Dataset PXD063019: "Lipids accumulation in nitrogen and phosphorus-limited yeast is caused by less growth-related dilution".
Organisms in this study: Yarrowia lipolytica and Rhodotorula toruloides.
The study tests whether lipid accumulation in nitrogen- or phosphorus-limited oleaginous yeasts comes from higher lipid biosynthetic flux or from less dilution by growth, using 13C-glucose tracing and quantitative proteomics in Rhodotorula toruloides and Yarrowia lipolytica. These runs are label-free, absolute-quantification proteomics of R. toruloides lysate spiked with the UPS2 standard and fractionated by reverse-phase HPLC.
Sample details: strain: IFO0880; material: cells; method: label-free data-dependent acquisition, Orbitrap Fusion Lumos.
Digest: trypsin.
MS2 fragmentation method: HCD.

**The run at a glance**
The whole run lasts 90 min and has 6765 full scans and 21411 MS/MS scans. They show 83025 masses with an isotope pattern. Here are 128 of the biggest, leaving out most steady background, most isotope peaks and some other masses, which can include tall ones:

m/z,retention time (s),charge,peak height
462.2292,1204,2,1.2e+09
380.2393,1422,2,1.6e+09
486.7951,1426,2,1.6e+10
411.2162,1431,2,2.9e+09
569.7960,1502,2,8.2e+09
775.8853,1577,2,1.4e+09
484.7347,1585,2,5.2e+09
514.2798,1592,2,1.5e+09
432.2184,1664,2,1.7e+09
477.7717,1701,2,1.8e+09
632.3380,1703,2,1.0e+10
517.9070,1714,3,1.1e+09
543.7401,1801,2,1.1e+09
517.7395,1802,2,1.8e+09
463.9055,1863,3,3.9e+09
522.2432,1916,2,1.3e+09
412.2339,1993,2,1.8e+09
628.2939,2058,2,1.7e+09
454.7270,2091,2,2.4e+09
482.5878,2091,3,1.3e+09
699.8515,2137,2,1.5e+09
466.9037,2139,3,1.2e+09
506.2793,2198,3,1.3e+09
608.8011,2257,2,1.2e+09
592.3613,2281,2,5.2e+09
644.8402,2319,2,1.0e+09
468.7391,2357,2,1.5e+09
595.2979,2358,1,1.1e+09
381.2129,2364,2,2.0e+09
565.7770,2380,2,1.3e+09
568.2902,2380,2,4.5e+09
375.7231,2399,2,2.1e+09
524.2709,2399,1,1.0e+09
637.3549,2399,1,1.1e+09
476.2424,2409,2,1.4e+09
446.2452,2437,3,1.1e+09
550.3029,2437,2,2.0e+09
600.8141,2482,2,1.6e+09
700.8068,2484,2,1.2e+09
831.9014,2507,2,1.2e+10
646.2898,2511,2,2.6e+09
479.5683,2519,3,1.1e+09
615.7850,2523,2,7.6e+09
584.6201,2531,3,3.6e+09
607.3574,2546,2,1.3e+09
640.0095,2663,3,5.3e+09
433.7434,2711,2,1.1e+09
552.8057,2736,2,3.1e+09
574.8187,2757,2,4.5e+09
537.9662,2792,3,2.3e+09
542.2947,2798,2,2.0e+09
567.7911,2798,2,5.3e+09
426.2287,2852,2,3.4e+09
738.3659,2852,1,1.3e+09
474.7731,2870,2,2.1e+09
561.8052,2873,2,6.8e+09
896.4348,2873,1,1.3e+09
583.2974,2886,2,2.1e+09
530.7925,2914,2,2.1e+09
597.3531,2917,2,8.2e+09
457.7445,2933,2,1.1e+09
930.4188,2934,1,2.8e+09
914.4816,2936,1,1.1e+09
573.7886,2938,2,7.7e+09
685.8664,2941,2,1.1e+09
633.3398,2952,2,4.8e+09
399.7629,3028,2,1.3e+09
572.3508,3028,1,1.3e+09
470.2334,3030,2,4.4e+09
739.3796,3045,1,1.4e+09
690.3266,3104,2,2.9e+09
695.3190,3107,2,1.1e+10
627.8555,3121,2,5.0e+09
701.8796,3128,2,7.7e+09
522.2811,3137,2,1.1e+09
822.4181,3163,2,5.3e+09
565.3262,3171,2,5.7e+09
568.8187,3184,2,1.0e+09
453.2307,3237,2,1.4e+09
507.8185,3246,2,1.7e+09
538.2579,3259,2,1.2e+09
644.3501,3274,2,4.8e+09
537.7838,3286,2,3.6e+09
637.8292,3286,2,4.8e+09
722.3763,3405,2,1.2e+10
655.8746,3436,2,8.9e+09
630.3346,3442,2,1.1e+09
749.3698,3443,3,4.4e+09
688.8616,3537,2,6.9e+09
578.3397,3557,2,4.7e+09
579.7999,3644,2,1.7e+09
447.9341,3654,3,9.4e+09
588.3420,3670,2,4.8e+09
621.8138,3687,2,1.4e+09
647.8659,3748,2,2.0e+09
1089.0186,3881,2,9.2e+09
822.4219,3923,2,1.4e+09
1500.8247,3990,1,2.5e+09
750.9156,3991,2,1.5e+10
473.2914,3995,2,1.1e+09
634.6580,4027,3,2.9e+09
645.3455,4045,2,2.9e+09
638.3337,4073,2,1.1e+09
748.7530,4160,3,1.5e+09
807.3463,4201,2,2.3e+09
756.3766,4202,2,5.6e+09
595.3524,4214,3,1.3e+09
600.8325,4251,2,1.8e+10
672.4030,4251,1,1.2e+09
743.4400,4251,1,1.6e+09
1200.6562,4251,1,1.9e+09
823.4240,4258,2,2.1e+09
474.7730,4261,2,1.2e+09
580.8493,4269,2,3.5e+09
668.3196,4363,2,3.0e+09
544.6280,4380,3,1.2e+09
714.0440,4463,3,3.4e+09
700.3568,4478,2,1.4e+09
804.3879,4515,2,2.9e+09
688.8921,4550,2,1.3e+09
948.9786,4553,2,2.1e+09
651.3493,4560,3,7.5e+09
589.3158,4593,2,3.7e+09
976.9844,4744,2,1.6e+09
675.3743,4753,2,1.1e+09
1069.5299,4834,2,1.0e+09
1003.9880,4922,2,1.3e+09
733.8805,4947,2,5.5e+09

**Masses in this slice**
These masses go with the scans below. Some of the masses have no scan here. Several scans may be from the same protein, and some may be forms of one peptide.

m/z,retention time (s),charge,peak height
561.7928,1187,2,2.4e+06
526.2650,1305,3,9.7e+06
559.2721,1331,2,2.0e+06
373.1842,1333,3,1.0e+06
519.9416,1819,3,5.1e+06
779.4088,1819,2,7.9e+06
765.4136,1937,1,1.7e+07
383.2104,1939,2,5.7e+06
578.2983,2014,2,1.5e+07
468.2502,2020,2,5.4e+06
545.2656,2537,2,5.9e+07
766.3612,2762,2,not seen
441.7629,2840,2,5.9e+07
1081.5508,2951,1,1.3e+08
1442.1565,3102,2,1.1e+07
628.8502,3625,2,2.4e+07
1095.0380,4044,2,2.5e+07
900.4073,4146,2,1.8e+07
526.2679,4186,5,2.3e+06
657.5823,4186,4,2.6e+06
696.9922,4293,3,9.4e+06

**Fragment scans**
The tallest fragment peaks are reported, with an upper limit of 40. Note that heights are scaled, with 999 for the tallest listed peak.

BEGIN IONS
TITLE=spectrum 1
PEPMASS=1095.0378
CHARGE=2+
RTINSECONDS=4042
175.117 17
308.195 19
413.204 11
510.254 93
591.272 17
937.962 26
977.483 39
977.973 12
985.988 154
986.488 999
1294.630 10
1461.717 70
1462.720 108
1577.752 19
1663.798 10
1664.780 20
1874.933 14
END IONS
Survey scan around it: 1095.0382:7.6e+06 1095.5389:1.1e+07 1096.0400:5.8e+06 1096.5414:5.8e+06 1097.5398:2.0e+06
Peak labels: 985.99 y19^2, 1462.72 y14 iso1, 1461.72 y14, 977.48 y19-17^2, 175.12 y1, 591.27 y5
Call: FAPPLSDPASNSSLTITEADR
P(correct): 90%

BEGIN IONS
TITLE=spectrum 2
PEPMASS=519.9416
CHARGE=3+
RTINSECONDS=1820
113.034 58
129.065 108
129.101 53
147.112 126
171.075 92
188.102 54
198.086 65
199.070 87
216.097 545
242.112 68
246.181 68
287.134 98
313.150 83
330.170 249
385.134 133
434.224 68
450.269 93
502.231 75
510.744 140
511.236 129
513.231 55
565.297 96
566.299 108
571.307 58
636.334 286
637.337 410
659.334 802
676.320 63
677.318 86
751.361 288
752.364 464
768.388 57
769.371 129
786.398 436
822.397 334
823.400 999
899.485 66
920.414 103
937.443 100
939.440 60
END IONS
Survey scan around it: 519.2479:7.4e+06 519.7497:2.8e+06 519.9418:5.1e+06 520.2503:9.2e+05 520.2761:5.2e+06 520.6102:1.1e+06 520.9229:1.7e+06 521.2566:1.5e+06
Peak labels: 659.33 y6, 786.40 b7, 330.17 y6^2, 769.37 b7-17, 147.11 y1, 434.22 y4, 899.49 b8, 571.31 b5, 768.39 b7-18, 513.23 internal-PQTAD, 129.10 y1-18
Call: KLEEATNIPQTADK
P(correct): 90%
Likely interfering peptide: TNADADGFVK, charge 2, m/z 519.25; its peaks: 216.10 b2, 246.18 y2, 287.13 b3, 450.27 y4, 565.30 y5, 636.33 y6, 751.36 y7, 822.40 y8

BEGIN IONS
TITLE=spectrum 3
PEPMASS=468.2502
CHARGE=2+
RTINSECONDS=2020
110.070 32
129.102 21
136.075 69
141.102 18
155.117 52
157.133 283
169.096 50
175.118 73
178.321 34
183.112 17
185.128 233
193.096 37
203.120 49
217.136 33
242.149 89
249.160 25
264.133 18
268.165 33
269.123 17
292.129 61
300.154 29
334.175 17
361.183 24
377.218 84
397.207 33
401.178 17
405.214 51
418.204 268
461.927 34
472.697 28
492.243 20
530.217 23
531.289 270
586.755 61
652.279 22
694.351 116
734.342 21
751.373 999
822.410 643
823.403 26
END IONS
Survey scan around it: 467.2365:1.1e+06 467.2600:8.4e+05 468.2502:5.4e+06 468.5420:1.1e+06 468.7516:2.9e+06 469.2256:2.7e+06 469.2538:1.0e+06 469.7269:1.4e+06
Peak labels: 751.37 y7, 822.41 y8, 157.13 a2, 531.29 y5, 418.20 y4, 185.13 b2, 694.35 y6, 242.15 b3, 377.22 a4, 175.12 y1, 136.08 immonium Y, 292.13 internal-AGY, 405.21 b4, 361.18 y3, 734.34 y7-17, 401.18 y4-17, 334.18 internal-GYL
Call: IAGYLGGER
P(correct): 99%

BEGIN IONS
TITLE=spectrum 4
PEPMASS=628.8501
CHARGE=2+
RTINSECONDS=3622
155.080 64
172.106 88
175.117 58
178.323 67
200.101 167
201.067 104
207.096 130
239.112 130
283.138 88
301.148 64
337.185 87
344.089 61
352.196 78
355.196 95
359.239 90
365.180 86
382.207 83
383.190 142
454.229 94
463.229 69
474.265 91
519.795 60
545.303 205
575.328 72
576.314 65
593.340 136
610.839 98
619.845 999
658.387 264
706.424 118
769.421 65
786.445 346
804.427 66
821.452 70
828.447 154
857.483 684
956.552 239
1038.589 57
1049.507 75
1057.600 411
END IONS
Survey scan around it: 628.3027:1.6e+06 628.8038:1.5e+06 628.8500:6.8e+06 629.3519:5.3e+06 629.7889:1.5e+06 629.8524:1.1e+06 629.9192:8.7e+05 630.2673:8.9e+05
Peak labels: 619.85 parent-18^2, 857.48 y8, 1057.60 y10, 786.45 y7, 658.39 y6, 956.55 y9, 545.30 y5, 200.10 b2, 383.19 b4-17, 454.23 b5-17, 474.27 y4, 359.24 y3, 283.14 b3-18, 172.11 a2, 382.21 b4-18, 769.42 y7-17, 301.15 b3, 175.12 y1
Call: QATVAQLADLAR
P(correct): 99%

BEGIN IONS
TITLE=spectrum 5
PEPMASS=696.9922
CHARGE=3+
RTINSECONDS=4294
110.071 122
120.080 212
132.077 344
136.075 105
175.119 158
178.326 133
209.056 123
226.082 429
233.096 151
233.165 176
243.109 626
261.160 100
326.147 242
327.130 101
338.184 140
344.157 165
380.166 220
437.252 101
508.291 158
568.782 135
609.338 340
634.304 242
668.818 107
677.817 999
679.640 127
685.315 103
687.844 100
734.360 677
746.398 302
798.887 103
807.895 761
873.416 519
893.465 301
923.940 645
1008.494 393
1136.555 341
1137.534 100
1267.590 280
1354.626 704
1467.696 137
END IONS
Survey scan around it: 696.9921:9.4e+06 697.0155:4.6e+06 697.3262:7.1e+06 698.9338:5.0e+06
Peak labels: 677.82 y11^2, 807.90 y13^2, 1354.63 y11, 734.36 y12^2, 923.94 y15^2, 243.11 b2, 873.42 y14^2, 226.08 b2-17, 1008.49 y8, 1136.56 y9, 609.34 y5, 746.40 y6, 893.47 y7, 1267.59 y10, 634.30 y10^2, 326.15 b3-18, 380.17 internal-TMF, 120.08 immonium F, 233.17 internal-FI-28, 344.16 b3, 175.12 y1, 508.29 y4, 233.10 internal-TM, 338.18 y2, 1467.70 y12, 568.78 y9^2, 110.07 immonium H, 668.82 y11-18^2, 136.08 immonium Y, 798.89 y13-18^2, 437.25 y3, 327.13 b3-17, 261.16 internal-FI
Call: NQTMFISMQDFHTAVYR
P(correct): 99%

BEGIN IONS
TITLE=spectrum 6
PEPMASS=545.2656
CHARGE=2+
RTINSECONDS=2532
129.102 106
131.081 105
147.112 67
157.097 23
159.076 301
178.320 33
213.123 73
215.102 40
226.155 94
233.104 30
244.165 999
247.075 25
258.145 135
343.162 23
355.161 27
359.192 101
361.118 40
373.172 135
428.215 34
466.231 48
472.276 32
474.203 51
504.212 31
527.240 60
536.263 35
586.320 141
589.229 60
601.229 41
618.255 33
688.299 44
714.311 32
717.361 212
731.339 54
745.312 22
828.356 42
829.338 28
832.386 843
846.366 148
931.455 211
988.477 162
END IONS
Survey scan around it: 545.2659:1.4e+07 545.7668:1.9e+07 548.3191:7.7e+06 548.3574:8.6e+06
Peak labels: 244.17 y2, 832.39 y7, 159.08 b2, 717.36 y6, 931.46 y8, 988.48 y9, 846.37 b8, 586.32 y5, 373.17 b4, 258.15 b3, 129.10 y1-18, 131.08 a2, 359.19 y3, 226.16 y2-18, 147.11 y1, 731.34 b7, 474.20 internal-DMNI, 466.23 y8^2, 828.36 b8-18, 601.23 b6-17, 215.10 internal-VD, 361.12 internal-DMN, 536.26 parent-18^2, 618.26 b6, 472.28 y4, 714.31 b7-17, 504.21 b5, 829.34 b8-17, 355.16 b4-18, 247.08 internal-DM, 343.16 internal-NID, 157.10 internal-GV
Call: TGVDMNIDPK
P(correct): 99%

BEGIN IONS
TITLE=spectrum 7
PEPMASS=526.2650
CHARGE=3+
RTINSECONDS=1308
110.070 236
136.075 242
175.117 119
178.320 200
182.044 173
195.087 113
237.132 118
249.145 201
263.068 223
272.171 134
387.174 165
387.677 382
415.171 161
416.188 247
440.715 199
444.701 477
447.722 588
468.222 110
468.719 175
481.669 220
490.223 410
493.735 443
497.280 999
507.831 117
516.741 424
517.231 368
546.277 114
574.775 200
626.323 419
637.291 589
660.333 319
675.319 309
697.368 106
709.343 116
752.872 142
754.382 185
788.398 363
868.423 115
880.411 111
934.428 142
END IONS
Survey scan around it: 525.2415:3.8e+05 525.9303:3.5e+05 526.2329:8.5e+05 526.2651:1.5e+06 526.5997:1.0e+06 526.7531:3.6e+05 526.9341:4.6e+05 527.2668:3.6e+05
Peak labels: 497.28 y4, 626.32 y5, 110.07 immonium H, 249.15 y4^2, 440.72 b9^2, 754.38 y7, 934.43 b10-17, 272.17 y2, 175.12 y1, 237.13 b2, 868.42 y8, 880.41 b9, 697.37 y6
Call: VHLSNGTNGAEPQPR
P(correct): 99%

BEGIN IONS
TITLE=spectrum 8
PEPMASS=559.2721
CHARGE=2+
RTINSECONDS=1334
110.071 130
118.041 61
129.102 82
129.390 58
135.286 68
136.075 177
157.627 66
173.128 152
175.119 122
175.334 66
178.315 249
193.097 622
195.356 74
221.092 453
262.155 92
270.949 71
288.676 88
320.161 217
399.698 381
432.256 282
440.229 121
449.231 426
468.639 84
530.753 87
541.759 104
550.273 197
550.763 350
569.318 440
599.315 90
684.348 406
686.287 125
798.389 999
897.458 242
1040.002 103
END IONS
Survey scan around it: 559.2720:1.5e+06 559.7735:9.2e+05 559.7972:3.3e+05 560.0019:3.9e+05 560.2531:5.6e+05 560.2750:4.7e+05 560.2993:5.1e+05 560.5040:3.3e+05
Peak labels: 798.39 y7, 193.10 a2, 221.09 b2, 569.32 y5, 449.23 y8^2, 684.35 y6, 399.70 y7^2, 550.76 parent-17^2, 432.26 y4, 897.46 y8, 320.16 b3, 550.27 parent-18^2, 136.08 immonium Y, 110.07 immonium H, 686.29 b6, 175.12 y1, 440.23 y8-18^2, 262.16 y2
Call: GYVNN(+0.98)HGLSR
P(correct): 98%

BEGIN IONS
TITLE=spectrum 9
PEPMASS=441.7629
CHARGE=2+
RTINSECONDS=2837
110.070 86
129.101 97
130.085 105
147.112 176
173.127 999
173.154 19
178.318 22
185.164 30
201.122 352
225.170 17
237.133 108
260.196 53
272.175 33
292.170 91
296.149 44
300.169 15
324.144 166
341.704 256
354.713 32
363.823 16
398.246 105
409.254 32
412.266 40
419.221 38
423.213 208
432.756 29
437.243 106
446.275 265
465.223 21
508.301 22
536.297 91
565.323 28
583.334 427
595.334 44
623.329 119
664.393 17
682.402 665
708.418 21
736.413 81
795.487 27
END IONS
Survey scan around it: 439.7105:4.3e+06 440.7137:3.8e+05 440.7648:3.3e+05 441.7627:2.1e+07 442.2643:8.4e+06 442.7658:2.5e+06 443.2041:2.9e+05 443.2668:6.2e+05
Peak labels: 173.13 a2, 682.40 y5, 583.33 y4, 201.12 b2, 446.28 y3, 341.70 y5^2, 423.21 internal-VHW, 147.11 y1, 324.14 internal-HW, 623.33 b5, 237.13 internal-VH, 130.09 y1-17, 398.25 y6^2, 129.10 y1-18, 292.17 y4^2, 536.30 internal-LVHW, 110.07 immonium H, 736.41 b6, 260.20 y2, 296.15 internal-HW-28, 595.33 a5, 272.18 internal-WL-28, 432.76 parent-18^2, 565.32 y4-18, 795.49 y6, 708.42 a6, 300.17 internal-WL
Call: SLVHWLK
P(correct): 99%

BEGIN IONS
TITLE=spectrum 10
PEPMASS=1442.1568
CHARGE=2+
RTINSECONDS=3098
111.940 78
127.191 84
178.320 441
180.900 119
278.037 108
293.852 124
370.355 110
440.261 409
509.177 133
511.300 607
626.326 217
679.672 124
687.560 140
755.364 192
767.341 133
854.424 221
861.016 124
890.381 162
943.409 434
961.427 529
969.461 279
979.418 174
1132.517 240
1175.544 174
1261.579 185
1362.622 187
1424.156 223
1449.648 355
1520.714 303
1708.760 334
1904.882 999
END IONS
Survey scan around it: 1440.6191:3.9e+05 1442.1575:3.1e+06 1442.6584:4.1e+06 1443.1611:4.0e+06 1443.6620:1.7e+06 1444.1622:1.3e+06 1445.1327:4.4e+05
Peak labels: 1904.88 y18, 511.30 y5, 961.43 b12-18, 440.26 y4, 1449.65 y13, 1708.76 y16, 1520.71 y14, 969.46 y9, 1132.52 y10, 854.42 y8, 626.33 y6, 755.36 y7, 1362.62 y12, 1261.58 y11, 1175.54 b14, 979.42 b12, 890.38 b11-18
Call: SGGLGSSSTSSAPVSTASTEYDVEDAPAPR
P(correct): 90%

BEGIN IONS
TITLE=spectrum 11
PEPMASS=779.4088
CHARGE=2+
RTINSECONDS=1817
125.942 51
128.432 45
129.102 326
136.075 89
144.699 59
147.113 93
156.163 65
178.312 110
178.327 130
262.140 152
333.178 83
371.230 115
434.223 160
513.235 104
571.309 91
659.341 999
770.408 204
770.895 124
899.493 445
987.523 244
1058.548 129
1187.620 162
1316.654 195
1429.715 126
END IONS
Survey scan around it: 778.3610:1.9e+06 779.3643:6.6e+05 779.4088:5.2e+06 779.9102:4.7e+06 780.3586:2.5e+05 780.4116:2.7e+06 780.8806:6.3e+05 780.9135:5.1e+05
The same neutral mass as scan 2, at another charge and at about the same time. Shared peaks include that scan's b5, b8, y1, y4 and y6.
Peak labels: 659.34 y6, 899.49 b8, 129.10 y1-18, 987.52 y9, 770.41 parent-18^2, 1316.65 y12, 434.22 y4, 262.14 y2, 1058.55 y10, 1429.72 y13, 770.90 parent-17^2, 371.23 b3, 513.24 internal-PQTAD, 147.11 y1, 571.31 b5, 333.18 y3
Call: KLEEATNIPQTADK
P(correct): 99%

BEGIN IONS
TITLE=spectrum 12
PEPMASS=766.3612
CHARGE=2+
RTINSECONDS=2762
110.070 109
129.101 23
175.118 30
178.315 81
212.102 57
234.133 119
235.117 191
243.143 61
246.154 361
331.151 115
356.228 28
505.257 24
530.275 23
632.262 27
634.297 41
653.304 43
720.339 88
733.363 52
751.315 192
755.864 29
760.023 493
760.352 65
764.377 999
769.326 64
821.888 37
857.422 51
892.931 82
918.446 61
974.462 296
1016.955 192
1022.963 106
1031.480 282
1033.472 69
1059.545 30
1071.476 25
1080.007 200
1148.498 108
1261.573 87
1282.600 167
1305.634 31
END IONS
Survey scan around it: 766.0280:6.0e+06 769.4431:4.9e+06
Peak labels: 1148.50 y10, 1261.57 y11, 1033.47 y9, 918.45 y8, 733.36 y6, 634.30 y5, 175.12 y1, 505.26 y4
Call: GGGVLDDGQVEAMQR
P(correct): 90%

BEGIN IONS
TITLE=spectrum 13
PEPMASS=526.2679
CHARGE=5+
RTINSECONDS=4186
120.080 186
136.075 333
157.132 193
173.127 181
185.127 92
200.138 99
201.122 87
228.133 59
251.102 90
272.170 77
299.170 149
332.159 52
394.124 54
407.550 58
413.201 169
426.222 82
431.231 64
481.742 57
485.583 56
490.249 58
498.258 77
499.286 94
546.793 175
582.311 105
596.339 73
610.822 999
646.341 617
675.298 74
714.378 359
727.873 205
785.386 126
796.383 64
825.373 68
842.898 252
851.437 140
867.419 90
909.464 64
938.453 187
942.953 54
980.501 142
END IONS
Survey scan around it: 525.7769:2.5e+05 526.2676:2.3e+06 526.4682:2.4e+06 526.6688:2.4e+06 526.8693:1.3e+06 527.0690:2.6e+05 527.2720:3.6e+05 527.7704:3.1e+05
Peak labels: 610.82 y11^2, 646.34 y12^2, 714.38 y6, 136.08 immonium Y, 842.90 y15^2, 727.87 y13^2, 157.13 a2, 120.08 immonium F, 173.13 internal-IS-28, 546.79 y9^2, 299.17 b3, 851.44 y7, 785.39 y14^2, 582.31 y10^2, 200.14 internal-LN-28, 499.29 b5, 185.13 b2, 201.12 internal-IS, 426.22 y7^2, 272.17 y2, 675.30 internal-PFSLDD, 596.34 b6, 431.23 y12^3, 228.13 internal-LN, 490.25 y8^2, 407.55 y11^3, 481.74 y8-17^2, 485.58 y13^3, 942.95 y17^2, 394.12 internal-DDY, 332.16 internal-SPF
Call: ALNISPFSLDDYAGALQHPHAHPR
P(correct): 99%

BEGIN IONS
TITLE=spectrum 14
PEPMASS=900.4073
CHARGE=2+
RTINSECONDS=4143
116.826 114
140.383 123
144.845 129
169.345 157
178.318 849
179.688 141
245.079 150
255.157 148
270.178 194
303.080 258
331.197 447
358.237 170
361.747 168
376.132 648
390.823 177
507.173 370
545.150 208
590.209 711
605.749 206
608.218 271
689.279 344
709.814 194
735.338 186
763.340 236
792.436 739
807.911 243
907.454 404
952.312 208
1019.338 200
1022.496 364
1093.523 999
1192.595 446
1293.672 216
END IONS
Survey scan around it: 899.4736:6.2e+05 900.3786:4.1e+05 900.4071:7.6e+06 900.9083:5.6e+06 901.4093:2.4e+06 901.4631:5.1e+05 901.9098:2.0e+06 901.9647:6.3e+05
Peak labels: 1093.52 y10, 792.44 y7, 590.21 b4-18, 376.13 b2, 331.20 y3, 1192.60 y11, 907.45 y8, 507.17 b3, 1022.50 y9, 689.28 b5-18, 608.22 b4
Call: C(+125.05)FMTVADDPNLHPSK
P(correct): 99%

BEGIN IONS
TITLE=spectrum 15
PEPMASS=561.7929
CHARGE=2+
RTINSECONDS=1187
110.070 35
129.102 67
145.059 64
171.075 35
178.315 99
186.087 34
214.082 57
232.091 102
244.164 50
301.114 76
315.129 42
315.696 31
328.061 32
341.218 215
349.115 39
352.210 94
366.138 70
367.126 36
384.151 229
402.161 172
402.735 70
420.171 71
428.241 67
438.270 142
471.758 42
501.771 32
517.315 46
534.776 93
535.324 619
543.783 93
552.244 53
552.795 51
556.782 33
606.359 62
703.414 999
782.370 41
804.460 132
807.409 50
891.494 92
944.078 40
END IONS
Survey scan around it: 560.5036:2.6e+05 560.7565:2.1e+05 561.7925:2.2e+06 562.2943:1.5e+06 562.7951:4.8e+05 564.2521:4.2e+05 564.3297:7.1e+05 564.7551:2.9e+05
Peak labels: 703.41 y7, 535.32 y5, 341.22 y3, 402.16 b5-18, 438.27 y4, 804.46 y8, 232.09 b3, 352.21 y7^2, 891.49 y9, 301.11 b4-18, 420.17 b5, 402.74 y8^2, 129.10 y1-18, 145.06 b2, 606.36 y6, 214.08 b3-18, 552.80 parent-18^2, 244.16 y2, 782.37 b9
Call: SGSSTPAPPPPK
P(correct): 99%

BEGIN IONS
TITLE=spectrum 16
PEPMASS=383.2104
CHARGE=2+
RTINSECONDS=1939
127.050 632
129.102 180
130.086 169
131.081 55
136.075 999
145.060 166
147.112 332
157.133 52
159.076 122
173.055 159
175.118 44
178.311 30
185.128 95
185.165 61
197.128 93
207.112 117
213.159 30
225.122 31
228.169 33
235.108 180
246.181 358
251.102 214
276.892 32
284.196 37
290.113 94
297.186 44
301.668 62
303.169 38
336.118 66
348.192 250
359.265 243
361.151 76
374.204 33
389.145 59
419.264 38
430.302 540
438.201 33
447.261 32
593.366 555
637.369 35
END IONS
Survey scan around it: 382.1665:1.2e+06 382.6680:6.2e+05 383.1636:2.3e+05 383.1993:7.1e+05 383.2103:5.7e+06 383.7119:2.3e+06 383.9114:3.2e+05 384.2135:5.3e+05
Peak labels: 136.08 immonium Y, 593.37 y5, 430.30 y4, 246.18 y2, 147.11 y1, 348.19 internal-YAL, 359.27 y3, 235.11 internal-YA, 129.10 y1-18, 130.09 y1-17, 145.06 a2, 173.06 b2, 207.11 internal-YA-28, 185.13 internal-AL, 336.12 b3, 185.17 internal-LV-28, 389.15 b4-18, 157.13 internal-AL-28, 297.19 y5^2, 284.20 internal-ALV, 374.20 parent-18^2, 228.17 y2-18, 447.26 internal-YALV, 213.16 internal-LV
Call: GDYALVK
P(correct): 99%

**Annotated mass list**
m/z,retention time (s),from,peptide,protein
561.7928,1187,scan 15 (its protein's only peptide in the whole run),SGSSTPAPPPPK,BY PROTMAP: gi|342321297|gb|EGU13231.1| putative Transporter [Rhodotorula glutinis ATCC 204091] (A0A0K3CJN8) (rests on one peptide)
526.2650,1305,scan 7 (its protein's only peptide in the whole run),VHLSNGTNGAEPQPR,DHHC palmitoyltransferase-domain containing protein (A0A2S9ZWZ6) (rests on one peptide)
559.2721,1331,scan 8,GYVNN(+0.98)HGLSR,BY PROTMAP: gi|472587851|gb|EMS25347.1| aryl-alcohol dehydrogenase [Rhodosporidium toruloides NP11] gi|647401647|emb|CDR48029.1| RHTO0S15e05204g1_1 [Rhodosporidium toruloides] (A0A0K3CEC9)
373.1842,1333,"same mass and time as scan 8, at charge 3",GYVNN(+0.98)HGLSR,BY PROTMAP: gi|472587851|gb|EMS25347.1| aryl-alcohol dehydrogenase [Rhodosporidium toruloides NP11] gi|647401647|emb|CDR48029.1| RHTO0S15e05204g1_1 [Rhodosporidium toruloides] (A0A0K3CEC9)
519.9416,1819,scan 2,KLEEATNIPQTADK,Snf7-domain containing protein (A0A2T0A7N5)
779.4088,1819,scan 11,KLEEATNIPQTADK,Snf7-domain containing protein (A0A2T0A7N5)
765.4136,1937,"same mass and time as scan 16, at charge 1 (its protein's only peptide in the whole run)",GDYALVK,Succinyl-CoA:3-ketoacid-coenzyme A transferase (A0A061B1Q2) (rests on one peptide)
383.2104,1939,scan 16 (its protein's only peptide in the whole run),GDYALVK,Succinyl-CoA:3-ketoacid-coenzyme A transferase (A0A061B1Q2) (rests on one peptide)
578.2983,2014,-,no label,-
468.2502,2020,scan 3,IAGYLGGER,Shugoshin C-terminal domain-containing protein (A0A2T0A7A7)
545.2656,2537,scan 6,TGVDMNIDPK,DDT domain-containing protein (A0A2T0AD58)
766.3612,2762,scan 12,GGGVLDDGQVEAMQR,Shugoshin C-terminal domain-containing protein (A0A2T0A7A7)
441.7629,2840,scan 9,SLVHWLK,Protein similar to CwfJ C-terminus 1-domain containing protein (A0A2T0A774)
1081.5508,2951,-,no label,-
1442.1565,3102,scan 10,SGGLGSSSTSSAPVSTASTEYDVEDAPAPR,Shugoshin C-terminal domain-containing protein (A0A2T0A7A7)
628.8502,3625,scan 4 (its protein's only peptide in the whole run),QATVAQLADLAR,Queuosine 5'-phosphate N-glycosylase/hydrolase (A0A0K3CS85) (rests on one peptide)
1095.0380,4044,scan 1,FAPPLSDPASNSSLTITEADR,Snf7-domain containing protein (A0A2T0A7N5)
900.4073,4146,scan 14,C(+125.05)FMTVADDPNLHPSK,BY PROTMAP: gi|472587851|gb|EMS25347.1| aryl-alcohol dehydrogenase [Rhodosporidium toruloides NP11] gi|647401647|emb|CDR48029.1| RHTO0S15e05204g1_1 [Rhodosporidium toruloides] (A0A0K3CEC9)
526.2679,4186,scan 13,ALNISPFSLDDYAGALQHPHAHPR,DDT domain-containing protein (A0A2T0AD58)
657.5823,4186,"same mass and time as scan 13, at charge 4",ALNISPFSLDDYAGALQHPHAHPR,DDT domain-containing protein (A0A2T0AD58)
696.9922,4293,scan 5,NQTMFISMQDFHTAVYR,BY PROTMAP: gi|472587851|gb|EMS25347.1| aryl-alcohol dehydrogenase [Rhodosporidium toruloides NP11] gi|647401647|emb|CDR48029.1| RHTO0S15e05204g1_1 [Rhodosporidium toruloides] (A0A0K3CEC9)

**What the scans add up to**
- Scans 1, 2 and 11: 2 peptides of Snf7-domain containing protein (AAT19DRAFT_15587, A0A2T0A7N5). These scans cover residues 236-256 and 432-445 of its 461 residues.
- Scans 3, 10 and 12: 3 peptides of Shugoshin C-terminal domain-containing protein (AAT19DRAFT_15454, A0A2T0A7A7). These scans cover residues 106-120, 631-660 and 1112-1120 of its 1143 residues.
- Scans 5, 8 and 14: 3 peptides of BY PROTMAP: gi|472587851|gb|EMS25347.1| aryl-alcohol dehydrogenase [Rhodosporidium toruloides NP11] gi|647401647|emb|CDR48029.1| RHTO0S15e05204g1_1 [Rhodosporidium toruloides] (FGENESH: predicted gene_7.325, A0A0K3CEC9). These scans cover residues 101-115, 123-132 and 205-221 of its 360 residues.
- Scans 6 and 13: 2 peptides of DDT domain-containing protein (AAT19DRAFT_12960, A0A2T0AD58). These scans cover residues 177-186 and 409-432 of its 1079 residues.